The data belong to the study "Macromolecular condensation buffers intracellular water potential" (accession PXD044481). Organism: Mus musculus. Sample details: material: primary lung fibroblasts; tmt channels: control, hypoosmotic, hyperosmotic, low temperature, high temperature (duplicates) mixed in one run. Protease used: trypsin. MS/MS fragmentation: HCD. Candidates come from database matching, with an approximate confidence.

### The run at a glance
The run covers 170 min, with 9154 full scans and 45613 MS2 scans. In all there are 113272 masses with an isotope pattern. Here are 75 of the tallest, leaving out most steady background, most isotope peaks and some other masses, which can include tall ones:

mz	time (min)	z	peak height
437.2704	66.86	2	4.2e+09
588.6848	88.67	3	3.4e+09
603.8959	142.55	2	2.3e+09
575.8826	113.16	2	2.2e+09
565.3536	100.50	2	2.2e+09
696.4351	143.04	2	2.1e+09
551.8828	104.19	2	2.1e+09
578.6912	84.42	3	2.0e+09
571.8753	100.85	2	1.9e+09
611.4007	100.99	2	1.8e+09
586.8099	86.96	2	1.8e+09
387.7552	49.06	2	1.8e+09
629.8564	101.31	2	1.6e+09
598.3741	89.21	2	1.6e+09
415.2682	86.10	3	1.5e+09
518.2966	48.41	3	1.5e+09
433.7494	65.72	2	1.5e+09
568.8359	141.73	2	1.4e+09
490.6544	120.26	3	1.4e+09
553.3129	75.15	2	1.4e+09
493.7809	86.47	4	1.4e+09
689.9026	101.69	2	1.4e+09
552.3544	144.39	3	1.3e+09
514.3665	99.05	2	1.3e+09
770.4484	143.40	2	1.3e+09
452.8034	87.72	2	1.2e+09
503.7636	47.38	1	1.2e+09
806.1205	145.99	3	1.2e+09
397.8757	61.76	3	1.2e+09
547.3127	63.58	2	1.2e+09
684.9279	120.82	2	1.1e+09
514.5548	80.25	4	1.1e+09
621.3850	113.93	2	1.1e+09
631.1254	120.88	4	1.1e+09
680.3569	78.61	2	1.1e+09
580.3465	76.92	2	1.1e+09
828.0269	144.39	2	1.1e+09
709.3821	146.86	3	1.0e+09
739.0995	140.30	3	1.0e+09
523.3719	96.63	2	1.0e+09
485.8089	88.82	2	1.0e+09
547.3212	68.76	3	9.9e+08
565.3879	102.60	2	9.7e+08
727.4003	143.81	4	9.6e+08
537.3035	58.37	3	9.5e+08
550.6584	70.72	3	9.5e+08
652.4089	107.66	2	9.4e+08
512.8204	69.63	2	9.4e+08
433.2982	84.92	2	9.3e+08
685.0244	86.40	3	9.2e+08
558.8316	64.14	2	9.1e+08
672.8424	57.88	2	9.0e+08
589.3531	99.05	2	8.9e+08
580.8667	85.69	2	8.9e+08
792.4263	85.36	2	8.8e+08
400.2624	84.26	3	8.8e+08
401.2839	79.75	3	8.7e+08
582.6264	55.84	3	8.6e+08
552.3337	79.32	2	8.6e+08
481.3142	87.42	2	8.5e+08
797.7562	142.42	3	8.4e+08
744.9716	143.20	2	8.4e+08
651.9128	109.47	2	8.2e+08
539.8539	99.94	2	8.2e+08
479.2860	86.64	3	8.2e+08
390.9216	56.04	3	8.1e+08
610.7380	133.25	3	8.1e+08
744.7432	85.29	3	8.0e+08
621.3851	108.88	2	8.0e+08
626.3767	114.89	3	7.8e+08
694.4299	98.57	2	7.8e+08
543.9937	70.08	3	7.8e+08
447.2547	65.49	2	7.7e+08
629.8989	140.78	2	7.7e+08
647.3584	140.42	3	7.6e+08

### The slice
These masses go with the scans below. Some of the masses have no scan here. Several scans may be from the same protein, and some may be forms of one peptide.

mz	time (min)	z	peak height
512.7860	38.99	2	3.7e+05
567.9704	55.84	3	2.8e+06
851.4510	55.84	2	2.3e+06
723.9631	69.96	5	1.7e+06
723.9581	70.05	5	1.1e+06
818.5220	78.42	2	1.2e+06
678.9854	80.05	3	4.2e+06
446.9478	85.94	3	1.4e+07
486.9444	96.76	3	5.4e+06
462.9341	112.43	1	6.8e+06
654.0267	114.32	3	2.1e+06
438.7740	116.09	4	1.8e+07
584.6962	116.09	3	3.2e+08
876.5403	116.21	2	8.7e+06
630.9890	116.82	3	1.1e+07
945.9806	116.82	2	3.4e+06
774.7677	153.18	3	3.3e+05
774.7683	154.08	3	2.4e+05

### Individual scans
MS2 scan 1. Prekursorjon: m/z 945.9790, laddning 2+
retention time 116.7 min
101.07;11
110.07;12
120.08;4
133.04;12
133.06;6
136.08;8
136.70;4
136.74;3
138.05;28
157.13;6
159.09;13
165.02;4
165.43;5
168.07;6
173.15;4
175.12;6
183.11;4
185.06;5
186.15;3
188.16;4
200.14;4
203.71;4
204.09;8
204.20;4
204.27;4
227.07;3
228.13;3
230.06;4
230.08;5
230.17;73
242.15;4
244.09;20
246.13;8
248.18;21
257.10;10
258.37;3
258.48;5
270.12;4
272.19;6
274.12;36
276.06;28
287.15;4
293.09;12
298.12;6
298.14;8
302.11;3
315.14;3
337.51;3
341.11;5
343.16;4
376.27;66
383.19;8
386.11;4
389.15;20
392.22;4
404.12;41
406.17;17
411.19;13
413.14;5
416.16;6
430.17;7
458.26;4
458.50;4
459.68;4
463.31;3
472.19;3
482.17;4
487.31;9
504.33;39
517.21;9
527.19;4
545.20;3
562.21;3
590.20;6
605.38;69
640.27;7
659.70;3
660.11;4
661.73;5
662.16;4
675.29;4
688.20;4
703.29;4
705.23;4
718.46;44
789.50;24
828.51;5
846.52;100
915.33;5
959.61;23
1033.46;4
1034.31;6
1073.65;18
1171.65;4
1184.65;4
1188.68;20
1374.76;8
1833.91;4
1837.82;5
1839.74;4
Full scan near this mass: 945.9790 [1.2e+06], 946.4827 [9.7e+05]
Peptide call: IC(+57.02)DQWDNLGALTQK(+229.16), confident, 99%
Matched peaks:
y1: 376.27
y2: 504.33
y3: 605.38
y4: 718.46
y5: 789.50
y6: 846.52
y7: 959.61
y8: 1073.65
y9: 1188.68
y10: 1374.76
b2: 274.12
b3: 389.15
b4: 517.21
b5: 703.29
y2-NH3: 487.31
y6-H2O: 828.51
y9-NH3: 1171.65
b7-NH3: 915.33
a2: 246.13
a5: 675.29
internal-NL-CO: 200.14
internal-NL: 228.13
internal-DN: 230.08
internal-LGA: 242.15
internal-DQ: 244.09
internal-C(+57.02)D: 276.06
internal-QW-CO: 287.15
internal-WD: 302.11
internal-QW: 315.14
internal-DNL: 343.16
internal-C(+57.02)DQ: 404.12
internal-WDN: 416.16
internal-DQW: 430.17
internal-DQWD: 545.20
internal-C(+57.02)DQW: 590.20
imm Q: 101.07
imm C(cam): 133.04
imm W: 159.09
cleaved tag: 230.17

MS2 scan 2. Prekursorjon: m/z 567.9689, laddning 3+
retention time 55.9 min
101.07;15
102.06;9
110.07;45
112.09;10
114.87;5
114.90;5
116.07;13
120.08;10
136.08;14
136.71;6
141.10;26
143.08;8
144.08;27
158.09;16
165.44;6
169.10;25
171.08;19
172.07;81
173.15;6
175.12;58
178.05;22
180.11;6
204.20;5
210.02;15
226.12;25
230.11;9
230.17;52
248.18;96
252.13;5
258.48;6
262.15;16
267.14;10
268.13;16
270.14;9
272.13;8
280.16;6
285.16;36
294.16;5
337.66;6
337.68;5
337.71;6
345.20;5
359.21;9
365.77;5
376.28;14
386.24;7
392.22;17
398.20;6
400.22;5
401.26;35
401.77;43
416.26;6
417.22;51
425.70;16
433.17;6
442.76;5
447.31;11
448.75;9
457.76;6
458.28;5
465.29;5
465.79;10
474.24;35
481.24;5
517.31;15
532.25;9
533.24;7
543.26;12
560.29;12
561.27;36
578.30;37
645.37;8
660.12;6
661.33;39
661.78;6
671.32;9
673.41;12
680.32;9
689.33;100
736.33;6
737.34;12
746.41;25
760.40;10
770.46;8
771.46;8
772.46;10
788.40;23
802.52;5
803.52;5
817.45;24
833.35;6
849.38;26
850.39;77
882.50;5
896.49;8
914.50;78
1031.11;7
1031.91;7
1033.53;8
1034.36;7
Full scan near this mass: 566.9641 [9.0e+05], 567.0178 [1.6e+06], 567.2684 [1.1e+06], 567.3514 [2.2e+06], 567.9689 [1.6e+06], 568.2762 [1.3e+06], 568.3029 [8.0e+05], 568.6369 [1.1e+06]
Peptide call: (+229.16)-EDSQVPATQTLQR, confident, 99%
Matched peaks:
y1: 175.12
y3: 416.26
y4: 517.31
y5: 645.37
y6: 746.41
y7: 817.45
y8: 914.50
y8²⁺: 457.76
b1: 359.21
b2: 474.24
b3: 561.27
b4: 689.33
b5: 788.40
y1-NH3: 158.09
y7-H2O²⁺: 400.22
y8-H2O: 896.49
y8-H2O²⁺: 448.75
b3-H2O: 543.26
b4-H2O: 671.32
a4: 661.33
a5: 760.40
internal-PAT-H2O: 252.13
internal-PAT: 270.14
internal-PATQ: 398.20
imm Q: 101.07
imm E: 102.06
imm R-NH3: 112.09
cleaved tag: 230.17

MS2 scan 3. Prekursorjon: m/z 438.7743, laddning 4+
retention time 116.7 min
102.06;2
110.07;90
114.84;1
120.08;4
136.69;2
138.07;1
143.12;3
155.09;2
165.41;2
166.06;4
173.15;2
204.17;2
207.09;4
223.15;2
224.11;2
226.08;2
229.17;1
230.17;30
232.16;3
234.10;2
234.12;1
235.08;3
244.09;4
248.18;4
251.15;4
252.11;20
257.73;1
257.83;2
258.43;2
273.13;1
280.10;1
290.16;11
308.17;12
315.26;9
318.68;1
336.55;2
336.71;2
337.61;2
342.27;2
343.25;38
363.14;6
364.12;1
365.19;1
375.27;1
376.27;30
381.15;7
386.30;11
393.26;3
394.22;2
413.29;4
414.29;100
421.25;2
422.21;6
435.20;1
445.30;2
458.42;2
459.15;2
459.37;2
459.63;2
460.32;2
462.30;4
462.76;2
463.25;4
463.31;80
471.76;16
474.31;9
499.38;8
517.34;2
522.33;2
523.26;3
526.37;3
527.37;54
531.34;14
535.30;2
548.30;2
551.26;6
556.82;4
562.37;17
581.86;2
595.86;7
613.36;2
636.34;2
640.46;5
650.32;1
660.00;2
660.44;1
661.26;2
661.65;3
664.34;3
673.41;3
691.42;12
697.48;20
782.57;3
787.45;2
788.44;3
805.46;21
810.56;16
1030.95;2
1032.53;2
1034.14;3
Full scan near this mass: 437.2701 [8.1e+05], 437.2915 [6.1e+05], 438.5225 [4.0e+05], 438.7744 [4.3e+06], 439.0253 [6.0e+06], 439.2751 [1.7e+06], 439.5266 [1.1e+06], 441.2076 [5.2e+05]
Peptide call: (+229.16)-LAILGIHNEVSK(+229.16), confident, 99%
Matched peaks:
y1: 376.27
y2: 463.31
y2²⁺: 232.16
y3: 562.37
y4: 691.42
y5: 805.46
y6²⁺: 471.76
y8²⁺: 556.82
y9²⁺: 613.36
b1: 343.25
b2: 414.29
b3: 527.37
b4: 640.46
b5: 697.48
b6: 810.56
b7²⁺: 474.31
b8²⁺: 531.34
b9²⁺: 595.86
y2-H2O: 445.30
y2-H2O²⁺: 223.15
y4-H2O: 673.41
y5-H2O: 787.45
y5-NH3: 788.44
y6-H2O²⁺: 462.76
y6-NH3²⁺: 463.25
y8-NH3²⁺: 548.30
b8-H2O²⁺: 522.33
a1: 315.26
a2: 386.30
a3: 499.38
a6: 782.57
internal-HN-CO: 224.11
internal-NE-H2O: 226.08
internal-NE: 244.09
internal-IH: 251.15
internal-HN: 252.11
internal-GIH: 308.17
internal-HNE-H2O: 363.14
internal-IHN: 365.19
internal-HNE: 381.15
internal-LGIH: 421.25
internal-GIHN: 422.21
imm E: 102.06
imm H: 110.07
cleaved tag: 230.17

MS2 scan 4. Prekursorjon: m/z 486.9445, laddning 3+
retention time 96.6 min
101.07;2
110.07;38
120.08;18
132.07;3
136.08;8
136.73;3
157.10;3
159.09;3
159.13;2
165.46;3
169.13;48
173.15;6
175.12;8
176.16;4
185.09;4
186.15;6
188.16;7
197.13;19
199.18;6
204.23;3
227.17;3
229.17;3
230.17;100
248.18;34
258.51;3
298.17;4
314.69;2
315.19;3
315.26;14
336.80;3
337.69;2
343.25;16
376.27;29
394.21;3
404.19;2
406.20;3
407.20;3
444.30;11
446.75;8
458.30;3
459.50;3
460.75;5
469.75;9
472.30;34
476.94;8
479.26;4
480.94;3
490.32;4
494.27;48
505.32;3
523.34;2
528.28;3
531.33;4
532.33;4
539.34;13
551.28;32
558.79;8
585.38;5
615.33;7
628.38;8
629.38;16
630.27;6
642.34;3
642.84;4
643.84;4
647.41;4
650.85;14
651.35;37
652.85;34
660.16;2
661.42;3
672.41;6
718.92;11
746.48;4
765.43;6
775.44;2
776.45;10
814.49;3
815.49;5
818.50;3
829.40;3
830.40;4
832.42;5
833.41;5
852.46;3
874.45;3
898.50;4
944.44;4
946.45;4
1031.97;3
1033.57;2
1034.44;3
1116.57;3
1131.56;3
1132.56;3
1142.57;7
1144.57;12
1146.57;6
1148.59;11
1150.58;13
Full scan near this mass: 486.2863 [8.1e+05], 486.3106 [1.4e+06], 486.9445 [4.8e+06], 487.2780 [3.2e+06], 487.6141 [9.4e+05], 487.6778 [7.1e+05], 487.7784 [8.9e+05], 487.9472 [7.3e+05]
Peptide call: no confident match

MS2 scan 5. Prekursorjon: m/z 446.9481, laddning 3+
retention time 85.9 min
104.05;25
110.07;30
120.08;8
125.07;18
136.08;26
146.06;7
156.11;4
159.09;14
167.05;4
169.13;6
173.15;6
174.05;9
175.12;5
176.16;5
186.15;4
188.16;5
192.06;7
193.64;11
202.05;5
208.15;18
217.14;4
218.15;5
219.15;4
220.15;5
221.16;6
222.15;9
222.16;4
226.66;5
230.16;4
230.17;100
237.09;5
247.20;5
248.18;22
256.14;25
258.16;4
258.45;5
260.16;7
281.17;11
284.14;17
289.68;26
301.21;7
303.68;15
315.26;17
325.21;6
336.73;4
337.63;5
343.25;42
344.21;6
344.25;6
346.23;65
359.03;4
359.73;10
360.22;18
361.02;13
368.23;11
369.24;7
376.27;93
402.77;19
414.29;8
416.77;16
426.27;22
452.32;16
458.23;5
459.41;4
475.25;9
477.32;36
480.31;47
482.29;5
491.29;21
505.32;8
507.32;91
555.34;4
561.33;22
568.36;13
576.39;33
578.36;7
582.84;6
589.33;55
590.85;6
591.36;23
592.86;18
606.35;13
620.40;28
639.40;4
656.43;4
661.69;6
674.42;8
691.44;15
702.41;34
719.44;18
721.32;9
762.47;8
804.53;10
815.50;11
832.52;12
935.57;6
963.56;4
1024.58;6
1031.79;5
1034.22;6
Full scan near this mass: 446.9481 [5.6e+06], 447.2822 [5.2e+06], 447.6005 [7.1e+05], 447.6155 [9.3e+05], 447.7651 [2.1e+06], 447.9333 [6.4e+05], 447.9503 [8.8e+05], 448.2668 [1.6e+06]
Peptide call: (+229.16)-RGYLLMK(+229.16), confident, 99%
Matched peaks:
y1: 376.27
y2: 507.32
y3: 620.40
b1²⁺: 193.64
b2²⁺: 222.15
b3: 606.35
b3²⁺: 303.68
b4: 719.44
b4²⁺: 360.22
b5: 832.52
b5²⁺: 416.77
b6: 963.56
b6²⁺: 482.29
b2-NH3: 426.27
b3-NH3: 589.33
b4-NH3: 702.41
b5-NH3: 815.50
a3: 578.36
a4: 691.44
a5: 804.53
a6: 935.57
imm M: 104.05
imm Y: 136.08
cleaved tag: 230.17

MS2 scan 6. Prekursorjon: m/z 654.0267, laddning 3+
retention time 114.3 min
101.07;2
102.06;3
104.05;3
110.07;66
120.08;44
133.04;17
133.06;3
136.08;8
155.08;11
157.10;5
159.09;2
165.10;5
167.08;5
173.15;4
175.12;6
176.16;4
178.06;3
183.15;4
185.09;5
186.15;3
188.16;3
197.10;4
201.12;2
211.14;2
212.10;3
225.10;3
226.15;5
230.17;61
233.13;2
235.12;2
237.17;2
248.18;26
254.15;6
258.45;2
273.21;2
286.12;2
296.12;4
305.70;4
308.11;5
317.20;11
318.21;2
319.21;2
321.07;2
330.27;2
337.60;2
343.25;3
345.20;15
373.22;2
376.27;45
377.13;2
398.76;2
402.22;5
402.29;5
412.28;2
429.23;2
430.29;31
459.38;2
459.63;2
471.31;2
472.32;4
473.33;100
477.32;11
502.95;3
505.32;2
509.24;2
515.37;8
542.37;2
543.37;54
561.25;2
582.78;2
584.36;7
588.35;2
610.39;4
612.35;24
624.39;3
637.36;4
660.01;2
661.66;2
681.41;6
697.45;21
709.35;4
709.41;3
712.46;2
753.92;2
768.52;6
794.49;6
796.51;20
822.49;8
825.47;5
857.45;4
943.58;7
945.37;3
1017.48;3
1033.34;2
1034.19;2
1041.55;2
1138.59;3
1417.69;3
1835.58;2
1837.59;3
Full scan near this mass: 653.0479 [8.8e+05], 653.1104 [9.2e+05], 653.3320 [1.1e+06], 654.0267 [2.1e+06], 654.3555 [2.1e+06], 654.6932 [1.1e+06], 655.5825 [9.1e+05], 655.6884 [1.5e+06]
Peptide call: (+229.16)-SLIPGVFC(+57.02)C(+57.02)SHPK(+229.16), probable, 90%
Matched peaks:
y1: 376.27
y2: 473.33
y2²⁺: 237.17
y3: 610.39
y3²⁺: 305.70
y5: 857.45
y5²⁺: 429.23
y6: 1017.48
y6²⁺: 509.24
y7²⁺: 582.78
y10: 1417.69
y10²⁺: 709.35
b1: 317.20
b2: 430.29
b3: 543.37
b5: 697.45
b6: 796.51
b7: 943.58
b2-H2O: 412.28
a2: 402.29
a3: 515.37
a6: 768.52
internal-PG: 155.08
internal-GV: 157.10
internal-IP-CO: 183.15
internal-SH-CO: 197.10
internal-IP: 211.14
internal-SH: 225.10
internal-HP: 235.12
internal-PGV: 254.15
internal-FC(+57.02): 308.11
internal-C(+57.02)C(+57.02): 321.07
internal-PGVFC(+57.02): 561.25
imm H: 110.07
imm F: 120.08
imm C(cam): 133.04
cleaved tag: 230.17

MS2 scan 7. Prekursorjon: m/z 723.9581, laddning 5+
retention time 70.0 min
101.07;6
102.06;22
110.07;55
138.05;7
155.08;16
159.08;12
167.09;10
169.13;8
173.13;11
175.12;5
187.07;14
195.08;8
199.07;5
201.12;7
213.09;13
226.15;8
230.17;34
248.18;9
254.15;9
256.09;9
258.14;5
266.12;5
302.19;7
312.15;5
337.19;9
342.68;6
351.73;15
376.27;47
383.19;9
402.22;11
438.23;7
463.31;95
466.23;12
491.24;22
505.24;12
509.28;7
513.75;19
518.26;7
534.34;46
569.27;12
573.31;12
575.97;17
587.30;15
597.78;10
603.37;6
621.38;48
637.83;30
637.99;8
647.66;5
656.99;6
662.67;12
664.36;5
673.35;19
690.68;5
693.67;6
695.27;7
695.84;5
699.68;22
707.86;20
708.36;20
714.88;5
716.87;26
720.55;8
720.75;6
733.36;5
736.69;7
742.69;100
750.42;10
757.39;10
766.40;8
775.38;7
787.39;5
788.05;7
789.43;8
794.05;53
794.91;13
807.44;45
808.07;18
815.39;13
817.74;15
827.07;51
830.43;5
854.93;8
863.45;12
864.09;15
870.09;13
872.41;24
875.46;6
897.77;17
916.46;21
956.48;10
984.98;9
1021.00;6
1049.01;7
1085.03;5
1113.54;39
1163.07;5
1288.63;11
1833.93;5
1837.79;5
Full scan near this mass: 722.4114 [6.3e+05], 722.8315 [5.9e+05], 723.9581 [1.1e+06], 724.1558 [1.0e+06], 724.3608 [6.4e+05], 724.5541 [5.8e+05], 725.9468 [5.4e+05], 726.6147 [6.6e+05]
Peptide call: (+229.16)-K(+229.16)DEGEGAEASVGAGDHQEPGVETVGESASK(+229.16) via the M+1 peak, probable, 90%
Matched peaks:
y1: 376.27
y2: 463.31
y3: 534.34
y4: 621.38
y5: 750.42
y6: 807.44
b2²⁺: 351.73
b5²⁺: 509.28
b7²⁺: 573.31
b8²⁺: 637.83
b9²⁺: 673.35
b10²⁺: 716.87
b11²⁺: 766.40
b12²⁺: 794.91
b13²⁺: 830.43
b15²⁺: 916.46
b16²⁺: 984.98
b16³⁺: 656.99
b17²⁺: 1049.01
b17³⁺: 699.68
b18²⁺: 1113.54
b18³⁺: 742.69
b20³⁺: 794.05
b21³⁺: 827.07
b22³⁺: 870.09
y4-H2O: 603.37
y4-H2O²⁺: 302.19
y6-H2O: 789.43
b10-H2O²⁺: 707.86
b11-H2O²⁺: 757.39
internal-PG: 155.08
internal-AS: 159.08
internal-TV-CO: 173.13
internal-EG: 187.07
internal-TV: 201.12
internal-PGV: 254.15
internal-ASV: 258.14
internal-HQ: 266.12
internal-EPGV: 383.19
imm Q: 101.07
imm E: 102.06
imm H: 110.07
cleaved tag: 230.17
b10-H2O²⁺ 13C: 708.36

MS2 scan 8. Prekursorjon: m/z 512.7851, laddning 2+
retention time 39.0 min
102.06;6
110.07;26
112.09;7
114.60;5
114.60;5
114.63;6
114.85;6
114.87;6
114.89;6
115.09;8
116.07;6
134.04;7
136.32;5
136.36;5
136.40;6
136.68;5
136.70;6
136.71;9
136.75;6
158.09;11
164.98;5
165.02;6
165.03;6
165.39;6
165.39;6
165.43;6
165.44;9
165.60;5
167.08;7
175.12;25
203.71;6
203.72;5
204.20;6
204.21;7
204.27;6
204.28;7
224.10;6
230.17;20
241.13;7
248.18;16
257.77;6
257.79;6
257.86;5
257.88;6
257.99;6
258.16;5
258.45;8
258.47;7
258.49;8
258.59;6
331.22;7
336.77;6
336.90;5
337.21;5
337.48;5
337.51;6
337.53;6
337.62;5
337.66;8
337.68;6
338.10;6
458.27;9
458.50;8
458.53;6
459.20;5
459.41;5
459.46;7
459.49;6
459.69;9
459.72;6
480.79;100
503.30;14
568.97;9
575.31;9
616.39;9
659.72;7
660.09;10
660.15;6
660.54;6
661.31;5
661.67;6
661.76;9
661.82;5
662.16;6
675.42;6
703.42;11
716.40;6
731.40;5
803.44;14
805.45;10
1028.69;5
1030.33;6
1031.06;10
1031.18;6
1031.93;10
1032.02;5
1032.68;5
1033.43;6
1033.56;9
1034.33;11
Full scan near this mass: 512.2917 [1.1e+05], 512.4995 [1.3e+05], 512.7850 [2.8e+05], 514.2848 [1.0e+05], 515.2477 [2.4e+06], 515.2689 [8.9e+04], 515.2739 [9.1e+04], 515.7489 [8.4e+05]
Peptide call: (+229.16)-TATLSM(+15.99)R, probable, 90%
Matched peaks:
y1: 175.12
b1: 331.22
b3: 503.30
b4: 616.39
b5: 703.42
y1-NH3: 158.09
y2-CH4SO: 258.16
y4-CH4SO: 458.27
a5: 675.42
prec-CH4SO²⁺: 480.79
imm R-NH3: 112.09
cleaved tag: 230.17

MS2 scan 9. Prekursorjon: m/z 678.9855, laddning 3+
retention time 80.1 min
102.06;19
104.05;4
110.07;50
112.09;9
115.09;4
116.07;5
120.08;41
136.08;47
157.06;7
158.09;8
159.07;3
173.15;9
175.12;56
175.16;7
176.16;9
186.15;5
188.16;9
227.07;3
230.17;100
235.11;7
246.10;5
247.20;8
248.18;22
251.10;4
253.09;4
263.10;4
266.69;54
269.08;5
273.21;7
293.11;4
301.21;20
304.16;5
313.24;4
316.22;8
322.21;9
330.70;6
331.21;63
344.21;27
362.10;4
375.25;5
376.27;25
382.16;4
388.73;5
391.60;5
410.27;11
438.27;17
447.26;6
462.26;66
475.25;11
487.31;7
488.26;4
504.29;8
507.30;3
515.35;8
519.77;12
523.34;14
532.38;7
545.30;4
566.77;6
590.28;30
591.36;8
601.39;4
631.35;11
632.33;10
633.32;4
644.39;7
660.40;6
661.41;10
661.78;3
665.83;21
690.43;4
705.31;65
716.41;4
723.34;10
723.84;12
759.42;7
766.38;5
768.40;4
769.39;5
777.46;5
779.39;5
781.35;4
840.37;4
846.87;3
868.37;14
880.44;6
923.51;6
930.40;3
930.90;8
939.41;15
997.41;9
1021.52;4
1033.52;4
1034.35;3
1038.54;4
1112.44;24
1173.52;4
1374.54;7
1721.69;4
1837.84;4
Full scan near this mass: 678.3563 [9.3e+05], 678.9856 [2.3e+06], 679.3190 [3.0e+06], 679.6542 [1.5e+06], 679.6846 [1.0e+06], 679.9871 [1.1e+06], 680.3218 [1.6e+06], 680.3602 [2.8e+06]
Peptide call: (+229.16)-NMDDYEDFDEK(+229.16)R, confident, 99%
Matched peaks:
y1: 175.12
y2: 532.38
y2²⁺: 266.69
y3: 661.41
y3²⁺: 331.21
y4²⁺: 388.73
y5: 923.51
y5²⁺: 462.26
y6: 1038.54
y6²⁺: 519.77
y8²⁺: 665.83
y9²⁺: 723.34
b1: 344.21
b2: 475.25
b3: 590.28
b4: 705.31
b5: 868.37
b6: 997.41
b7: 1112.44
b9: 1374.54
y1-NH3: 158.09
y2-NH3: 515.35
y3-NH3: 644.39
y3-H2O²⁺: 322.21
y4-NH3: 759.42
y6-NH3: 1021.52
a1: 316.22
a2: 447.26
a5: 840.37
internal-DF-CO: 235.11
internal-DF: 263.10
internal-YE: 293.11
internal-MDD: 362.10
internal-EK(+229.16): 487.31
imm E: 102.06
imm M: 104.05
imm R-NH3: 112.09
imm F: 120.08
imm Y: 136.08
cleaved tag: 230.17
y9²⁺ 13C: 723.84

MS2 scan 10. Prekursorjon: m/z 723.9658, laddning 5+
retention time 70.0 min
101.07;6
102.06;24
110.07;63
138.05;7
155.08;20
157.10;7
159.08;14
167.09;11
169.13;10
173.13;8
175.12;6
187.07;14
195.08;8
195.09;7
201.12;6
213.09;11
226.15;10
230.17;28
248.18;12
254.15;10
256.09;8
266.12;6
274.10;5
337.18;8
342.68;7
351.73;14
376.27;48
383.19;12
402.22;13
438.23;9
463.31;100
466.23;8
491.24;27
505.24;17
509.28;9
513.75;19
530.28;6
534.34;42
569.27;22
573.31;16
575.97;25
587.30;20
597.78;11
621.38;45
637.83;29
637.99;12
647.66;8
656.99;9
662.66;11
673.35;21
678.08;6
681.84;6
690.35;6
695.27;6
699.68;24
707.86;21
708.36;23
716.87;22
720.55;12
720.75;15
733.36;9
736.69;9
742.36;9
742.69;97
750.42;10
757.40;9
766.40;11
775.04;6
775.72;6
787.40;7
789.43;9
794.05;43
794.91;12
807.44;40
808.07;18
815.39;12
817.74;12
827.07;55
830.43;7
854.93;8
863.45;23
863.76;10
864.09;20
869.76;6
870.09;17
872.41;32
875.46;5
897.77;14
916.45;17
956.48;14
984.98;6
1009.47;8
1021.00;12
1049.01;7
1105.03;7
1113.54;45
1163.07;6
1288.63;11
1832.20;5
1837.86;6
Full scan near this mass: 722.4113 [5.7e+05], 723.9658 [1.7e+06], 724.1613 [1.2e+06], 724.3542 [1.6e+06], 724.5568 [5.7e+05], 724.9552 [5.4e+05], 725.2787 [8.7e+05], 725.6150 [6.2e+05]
Peptide call: (+229.16)-K(+229.16)DEGEGAEASVGAGDHQEPGVETVGESASK(+229.16) via the M+1 peak, confident, 99%
Matched peaks:
y1: 376.27
y2: 463.31
y3: 534.34
y4: 621.38
y5: 750.42
y6: 807.44
b2²⁺: 351.73
b5²⁺: 509.28
b7²⁺: 573.31
b8²⁺: 637.83
b9²⁺: 673.35
b10²⁺: 716.87
b11²⁺: 766.40
b12²⁺: 794.91
b13²⁺: 830.43
b15²⁺: 916.45
b16²⁺: 984.98
b16³⁺: 656.99
b17²⁺: 1049.01
b17³⁺: 699.68
b18²⁺: 1113.54
b18³⁺: 742.69
b19³⁺: 775.04
b20³⁺: 794.05
b21³⁺: 827.07
b22³⁺: 870.09
y6-H2O: 789.43
b10-H2O²⁺: 707.86
b10-NH3²⁺: 708.36
b11-H2O²⁺: 757.40
b18-NH3²⁺: 1105.03
internal-PG: 155.08
internal-VG: 157.10
internal-AS: 159.08
internal-TV-CO: 173.13
internal-EG: 187.07
internal-TV: 201.12
internal-PGV: 254.15
internal-GES-H2O: 256.09
internal-HQ: 266.12
internal-GES: 274.10
internal-EPGV: 383.19
imm Q: 101.07
imm E: 102.06
imm H: 110.07
cleaved tag: 230.17

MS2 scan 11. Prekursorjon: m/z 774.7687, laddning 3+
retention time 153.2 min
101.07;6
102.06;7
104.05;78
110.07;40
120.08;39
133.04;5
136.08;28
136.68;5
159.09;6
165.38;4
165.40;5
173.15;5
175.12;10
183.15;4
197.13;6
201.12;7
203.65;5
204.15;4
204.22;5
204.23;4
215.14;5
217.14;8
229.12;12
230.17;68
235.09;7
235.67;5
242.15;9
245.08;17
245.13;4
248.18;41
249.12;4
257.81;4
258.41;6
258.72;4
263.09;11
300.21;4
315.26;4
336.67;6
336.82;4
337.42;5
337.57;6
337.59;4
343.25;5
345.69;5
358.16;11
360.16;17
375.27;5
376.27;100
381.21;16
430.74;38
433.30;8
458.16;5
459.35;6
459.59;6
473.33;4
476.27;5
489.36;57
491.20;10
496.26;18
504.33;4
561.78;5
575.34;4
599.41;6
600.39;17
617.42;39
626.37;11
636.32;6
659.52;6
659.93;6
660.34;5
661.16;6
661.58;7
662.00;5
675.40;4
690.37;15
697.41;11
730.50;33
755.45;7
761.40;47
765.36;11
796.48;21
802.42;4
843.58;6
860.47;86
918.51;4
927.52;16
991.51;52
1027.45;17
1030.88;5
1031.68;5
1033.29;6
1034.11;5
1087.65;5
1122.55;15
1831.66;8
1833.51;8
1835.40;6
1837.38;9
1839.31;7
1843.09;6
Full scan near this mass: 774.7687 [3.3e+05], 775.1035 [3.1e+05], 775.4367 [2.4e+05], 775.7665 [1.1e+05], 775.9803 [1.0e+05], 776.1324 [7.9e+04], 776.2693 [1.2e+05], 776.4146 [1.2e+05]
Peptide call: (+229.16)-M(+15.99)VVDAVMMLDELLQLK(+229.16), confident, 99%
Matched peaks:
y1: 376.27
y2: 489.36
y3: 617.42
y4: 730.50
y5: 843.58
y7: 1087.65
b2: 476.27
b3: 575.34
b4: 690.37
b5: 761.40
b6: 860.47
b7: 991.51
b8: 1122.55
y3-H2O: 599.41
y3-NH3: 600.39
b4-CH4SO: 626.37
b5-CH4SO: 697.41
b6-CH4SO: 796.48
b7-CH4SO: 927.52
internal-LD-CO: 201.12
internal-ML-CO: 217.14
internal-LD: 229.12
internal-MM-CO: 235.09
internal-LQ: 242.15
internal-DE: 245.08
internal-ML: 245.13
internal-MM: 263.09
internal-LDE: 358.16
internal-MLD: 360.16
internal-MMLD: 491.20
imm Q: 101.07
imm E: 102.06
imm M: 104.05
cleaved tag: 230.17

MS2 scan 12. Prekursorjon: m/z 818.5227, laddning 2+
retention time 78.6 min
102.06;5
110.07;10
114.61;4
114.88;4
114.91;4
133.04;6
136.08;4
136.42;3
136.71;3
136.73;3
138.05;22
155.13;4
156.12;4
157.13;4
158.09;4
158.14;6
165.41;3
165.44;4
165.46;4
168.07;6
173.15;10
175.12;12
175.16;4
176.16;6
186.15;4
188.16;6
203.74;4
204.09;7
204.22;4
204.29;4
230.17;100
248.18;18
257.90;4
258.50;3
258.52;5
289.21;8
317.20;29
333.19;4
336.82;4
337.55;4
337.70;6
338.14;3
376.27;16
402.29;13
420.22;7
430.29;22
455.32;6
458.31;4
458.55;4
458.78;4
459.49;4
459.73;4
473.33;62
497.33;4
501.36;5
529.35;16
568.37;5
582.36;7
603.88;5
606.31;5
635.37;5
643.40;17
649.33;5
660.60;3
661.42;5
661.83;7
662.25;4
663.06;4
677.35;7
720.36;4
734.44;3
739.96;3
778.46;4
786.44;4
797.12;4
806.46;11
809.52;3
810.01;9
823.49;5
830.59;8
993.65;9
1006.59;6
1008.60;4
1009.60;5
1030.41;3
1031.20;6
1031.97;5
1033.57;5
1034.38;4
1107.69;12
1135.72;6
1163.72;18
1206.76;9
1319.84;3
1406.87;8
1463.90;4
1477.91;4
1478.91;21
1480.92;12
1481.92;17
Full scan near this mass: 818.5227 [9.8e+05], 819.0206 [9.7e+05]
Peptide call: (+229.16)-SIVNYK(+229.16)PK(+229.16), confident, 99%
Matched peaks:
y1: 376.27
y2: 473.33
y3: 830.59
y4: 993.65
y4²⁺: 497.33
y5: 1107.69
y6: 1206.76
y6²⁺: 603.88
y7: 1319.84
b1: 317.20
b2: 430.29
b3: 529.35
b4: 643.40
b5: 806.46
b6: 1163.72
b6²⁺: 582.36
y2-H2O: 455.32
a1: 289.21
a2: 402.29
a3: 501.36
a5: 778.46
a6: 1135.72
prec-H2O²⁺: 809.52
prec-NH3²⁺: 810.01
internal-NYK(+229.16): 635.37
internal-VNYK(+229.16): 734.44
imm Y: 136.08
cleaved tag: 230.17

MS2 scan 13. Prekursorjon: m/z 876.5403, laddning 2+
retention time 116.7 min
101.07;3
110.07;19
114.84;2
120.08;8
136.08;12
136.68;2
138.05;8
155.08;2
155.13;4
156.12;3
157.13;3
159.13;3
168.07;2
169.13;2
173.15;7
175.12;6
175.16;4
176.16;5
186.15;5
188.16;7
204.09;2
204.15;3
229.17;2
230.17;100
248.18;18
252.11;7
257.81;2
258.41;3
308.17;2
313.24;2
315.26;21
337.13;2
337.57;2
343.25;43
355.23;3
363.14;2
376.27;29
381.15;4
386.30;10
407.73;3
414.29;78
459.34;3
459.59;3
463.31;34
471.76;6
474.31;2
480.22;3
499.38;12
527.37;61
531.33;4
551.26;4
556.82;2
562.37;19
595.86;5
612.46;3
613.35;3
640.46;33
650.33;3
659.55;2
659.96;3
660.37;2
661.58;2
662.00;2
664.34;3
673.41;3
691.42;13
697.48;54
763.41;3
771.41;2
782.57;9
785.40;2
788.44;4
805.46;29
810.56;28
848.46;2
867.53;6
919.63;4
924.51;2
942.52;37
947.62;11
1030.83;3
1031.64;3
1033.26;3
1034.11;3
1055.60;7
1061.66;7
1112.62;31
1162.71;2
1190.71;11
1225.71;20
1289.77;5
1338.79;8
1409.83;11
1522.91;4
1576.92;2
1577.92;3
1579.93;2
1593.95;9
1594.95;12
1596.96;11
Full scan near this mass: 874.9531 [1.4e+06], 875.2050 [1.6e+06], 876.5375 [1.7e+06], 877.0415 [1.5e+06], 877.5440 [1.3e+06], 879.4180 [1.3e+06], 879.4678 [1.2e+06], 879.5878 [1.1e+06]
The same neutral mass as scan 3, at another charge and at about the same time. Shared peaks include that scan's y1, y2, y3, y4, y5, y6²⁺, y8²⁺ and y9²⁺.
Peptide call: (+229.16)-LAILGIHNEVSK(+229.16), confident, 99%
Matched peaks:
y1: 376.27
y2: 463.31
y3: 562.37
y4: 691.42
y5: 805.46
y6: 942.52
y6²⁺: 471.76
y7: 1055.60
y8: 1112.62
y8²⁺: 556.82
y9: 1225.71
y9²⁺: 613.35
y10: 1338.79
y11: 1409.83
b1: 343.25
b2: 414.29
b3: 527.37
b4: 640.46
b5: 697.48
b6: 810.56
b7: 947.62
b7²⁺: 474.31
b8: 1061.66
b8²⁺: 531.33
b9: 1190.71
b9²⁺: 595.86
b10: 1289.77
y4-H2O: 673.41
y5-NH3: 788.44
y6-H2O: 924.51
a1: 315.26
a2: 386.30
a3: 499.38
a4: 612.46
a6: 782.57
a7: 919.63
a9: 1162.71
prec-H2O²⁺: 867.53
internal-HN: 252.11
internal-GIH: 308.17
internal-AILG: 355.23
internal-HNE-H2O: 363.14
internal-HNE: 381.15
internal-HNEV: 480.22
imm H: 110.07
cleaved tag: 230.17

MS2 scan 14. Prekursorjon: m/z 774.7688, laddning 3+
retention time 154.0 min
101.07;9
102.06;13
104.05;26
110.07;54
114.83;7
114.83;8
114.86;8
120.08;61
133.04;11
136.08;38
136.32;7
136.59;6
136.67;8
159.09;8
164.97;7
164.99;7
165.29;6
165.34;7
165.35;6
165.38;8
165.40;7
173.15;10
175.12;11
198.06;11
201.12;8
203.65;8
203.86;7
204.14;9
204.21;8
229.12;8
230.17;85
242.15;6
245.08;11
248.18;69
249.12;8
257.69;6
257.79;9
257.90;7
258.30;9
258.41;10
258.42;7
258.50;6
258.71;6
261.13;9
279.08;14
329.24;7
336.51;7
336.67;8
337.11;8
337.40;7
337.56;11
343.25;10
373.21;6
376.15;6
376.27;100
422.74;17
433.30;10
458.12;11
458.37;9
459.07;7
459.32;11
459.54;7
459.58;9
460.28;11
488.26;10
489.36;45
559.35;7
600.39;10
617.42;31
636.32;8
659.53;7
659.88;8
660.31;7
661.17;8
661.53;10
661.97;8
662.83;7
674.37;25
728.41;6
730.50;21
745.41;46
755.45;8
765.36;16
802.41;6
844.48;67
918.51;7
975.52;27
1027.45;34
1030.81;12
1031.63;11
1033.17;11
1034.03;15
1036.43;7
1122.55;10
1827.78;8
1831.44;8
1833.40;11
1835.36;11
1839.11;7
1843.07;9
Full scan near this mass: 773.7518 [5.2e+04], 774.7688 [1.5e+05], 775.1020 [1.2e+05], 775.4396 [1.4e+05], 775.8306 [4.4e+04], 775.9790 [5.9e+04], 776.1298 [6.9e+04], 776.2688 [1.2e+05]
The same precursor as scan 11. A modification may sit on another residue here, which would move the fragments between the two sites. The peaks in common include that scan's b8, y1, y2, y3 and y4.
Peptide call: (+229.16)-MVVDAVMM(+15.99)LDELLQLK(+229.16), confident, 99%
Matched peaks:
y1: 376.27
y2: 489.36
y3: 617.42
y4: 730.50
b2: 460.28
b3: 559.35
b4: 674.37
b5: 745.41
b6: 844.48
b7: 975.52
b8: 1122.55
y3-NH3: 600.39
internal-M(+15.99)LD: 376.15
imm Q: 101.07
imm E: 102.06
imm M: 104.05
cleaved tag: 230.17

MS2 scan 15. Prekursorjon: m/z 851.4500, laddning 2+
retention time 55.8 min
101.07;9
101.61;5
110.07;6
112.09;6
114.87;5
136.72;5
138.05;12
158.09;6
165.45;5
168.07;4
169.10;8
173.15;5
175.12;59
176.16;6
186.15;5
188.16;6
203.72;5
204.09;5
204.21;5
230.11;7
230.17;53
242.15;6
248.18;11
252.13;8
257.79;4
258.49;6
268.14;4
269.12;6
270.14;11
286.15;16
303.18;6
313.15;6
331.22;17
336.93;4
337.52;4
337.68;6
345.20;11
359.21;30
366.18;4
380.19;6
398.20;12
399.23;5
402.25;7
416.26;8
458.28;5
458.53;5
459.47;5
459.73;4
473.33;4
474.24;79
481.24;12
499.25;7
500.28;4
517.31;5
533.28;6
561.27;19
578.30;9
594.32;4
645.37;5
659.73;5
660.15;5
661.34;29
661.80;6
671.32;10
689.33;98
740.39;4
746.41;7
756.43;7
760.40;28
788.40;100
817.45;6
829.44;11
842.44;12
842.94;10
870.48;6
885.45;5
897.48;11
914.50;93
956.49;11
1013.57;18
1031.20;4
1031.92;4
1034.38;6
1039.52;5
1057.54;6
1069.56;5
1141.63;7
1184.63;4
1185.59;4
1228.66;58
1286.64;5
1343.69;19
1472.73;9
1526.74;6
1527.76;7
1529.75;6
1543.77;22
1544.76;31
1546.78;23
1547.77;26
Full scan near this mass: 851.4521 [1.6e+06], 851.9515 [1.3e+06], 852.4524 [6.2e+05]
Same neutral mass as scan 2, in a different charge state and at about the same time. Shared peaks include scan 2's b5, y1, y3, y4, y5, y6, y7 and y8.
Peptide call: (+229.16)-EDSQVPATQTLQR, confident, 99%
Matched peaks:
y1: 175.12
y2: 303.18
y3: 416.26
y4: 517.31
y5: 645.37
y6: 746.41
y7: 817.45
y8: 914.50
y9: 1013.57
y10: 1141.63
y11: 1228.66
y12: 1343.69
b1: 359.21
b2: 474.24
b3: 561.27
b4: 689.33
b5: 788.40
b6: 885.45
b7: 956.49
b8: 1057.54
b9: 1185.59
b10: 1286.64
y1-NH3: 158.09
y2-NH3: 286.15
y3-NH3: 399.23
y4-NH3: 500.28
y8-NH3: 897.48
b4-H2O: 671.32
b8-H2O: 1039.52
a1: 331.22
a3: 533.28
a4: 661.34
a5: 760.40
prec-H2O²⁺: 842.44
prec-NH3²⁺: 842.94
internal-PA: 169.10
internal-TQ: 230.11
internal-LQ: 242.15
internal-PAT-H2O: 252.13
internal-PAT: 270.14
internal-PATQ: 398.20
internal-PATQT: 499.25
imm Q: 101.07
imm R-NH3: 112.09
cleaved tag: 230.17

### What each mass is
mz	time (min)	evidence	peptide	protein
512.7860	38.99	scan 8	(+229.16)-TATLSM(+15.99)R	Decr2 (or a close relative)
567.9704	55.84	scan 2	(+229.16)-EDSQVPATQTLQR	Akap12
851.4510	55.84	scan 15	(+229.16)-EDSQVPATQTLQR	Akap12
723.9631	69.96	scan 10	(+229.16)-K(+229.16)DEGEGAEASVGAGDHQEPGVETVGESASK(+229.16) via the M+1 peak	Akap12
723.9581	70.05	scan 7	(+229.16)-K(+229.16)DEGEGAEASVGAGDHQEPGVETVGESASK(+229.16) via the M+1 peak	Akap12
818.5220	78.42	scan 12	(+229.16)-SIVNYK(+229.16)PK(+229.16)	Actn1
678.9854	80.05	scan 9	(+229.16)-NMDDYEDFDEK(+229.16)R	Lmbrd2
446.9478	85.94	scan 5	(+229.16)-RGYLLMK(+229.16)	Lmbrd2
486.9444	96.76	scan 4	unlabelled	-
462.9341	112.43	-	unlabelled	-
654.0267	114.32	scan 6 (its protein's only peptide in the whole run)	(+229.16)-SLIPGVFC(+57.02)C(+57.02)SHPK(+229.16)	Gabpb1 (rests on one peptide)
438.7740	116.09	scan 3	(+229.16)-LAILGIHNEVSK(+229.16)	Actn1
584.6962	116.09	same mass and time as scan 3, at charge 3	(+229.16)-LAILGIHNEVSK(+229.16)	Actn1
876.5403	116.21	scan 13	(+229.16)-LAILGIHNEVSK(+229.16)	Actn1
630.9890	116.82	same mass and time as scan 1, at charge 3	IC(+57.02)DQWDNLGALTQK(+229.16)	Actn1
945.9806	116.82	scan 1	IC(+57.02)DQWDNLGALTQK(+229.16)	Actn1
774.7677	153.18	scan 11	(+229.16)-M(+15.99)VVDAVMMLDELLQLK(+229.16)	Cct7
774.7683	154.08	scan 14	(+229.16)-MVVDAVMM(+15.99)LDELLQLK(+229.16)	Cct7

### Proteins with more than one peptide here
- Scans 1, 3, 12 and 13: 3 peptides of Alpha-actinin-1 (Actn1, Q7TPR4). These scans cover residues 479-492, 566-577 and 677-684 of its 892 residues.
- Scans 2, 7, 10 and 15: 2 peptides of A-kinase anchor protein 12 (Akap12, Q9WTQ5). These scans cover residues 185-214 and 1031-1043 of its 1684 residues.
- Scans 5 and 9: 2 peptides of G-protein coupled receptor-associated protein LMBRD2 (Lmbrd2, Q8C561). These scans cover residues 219-225 and 286-297 of its 694 residues.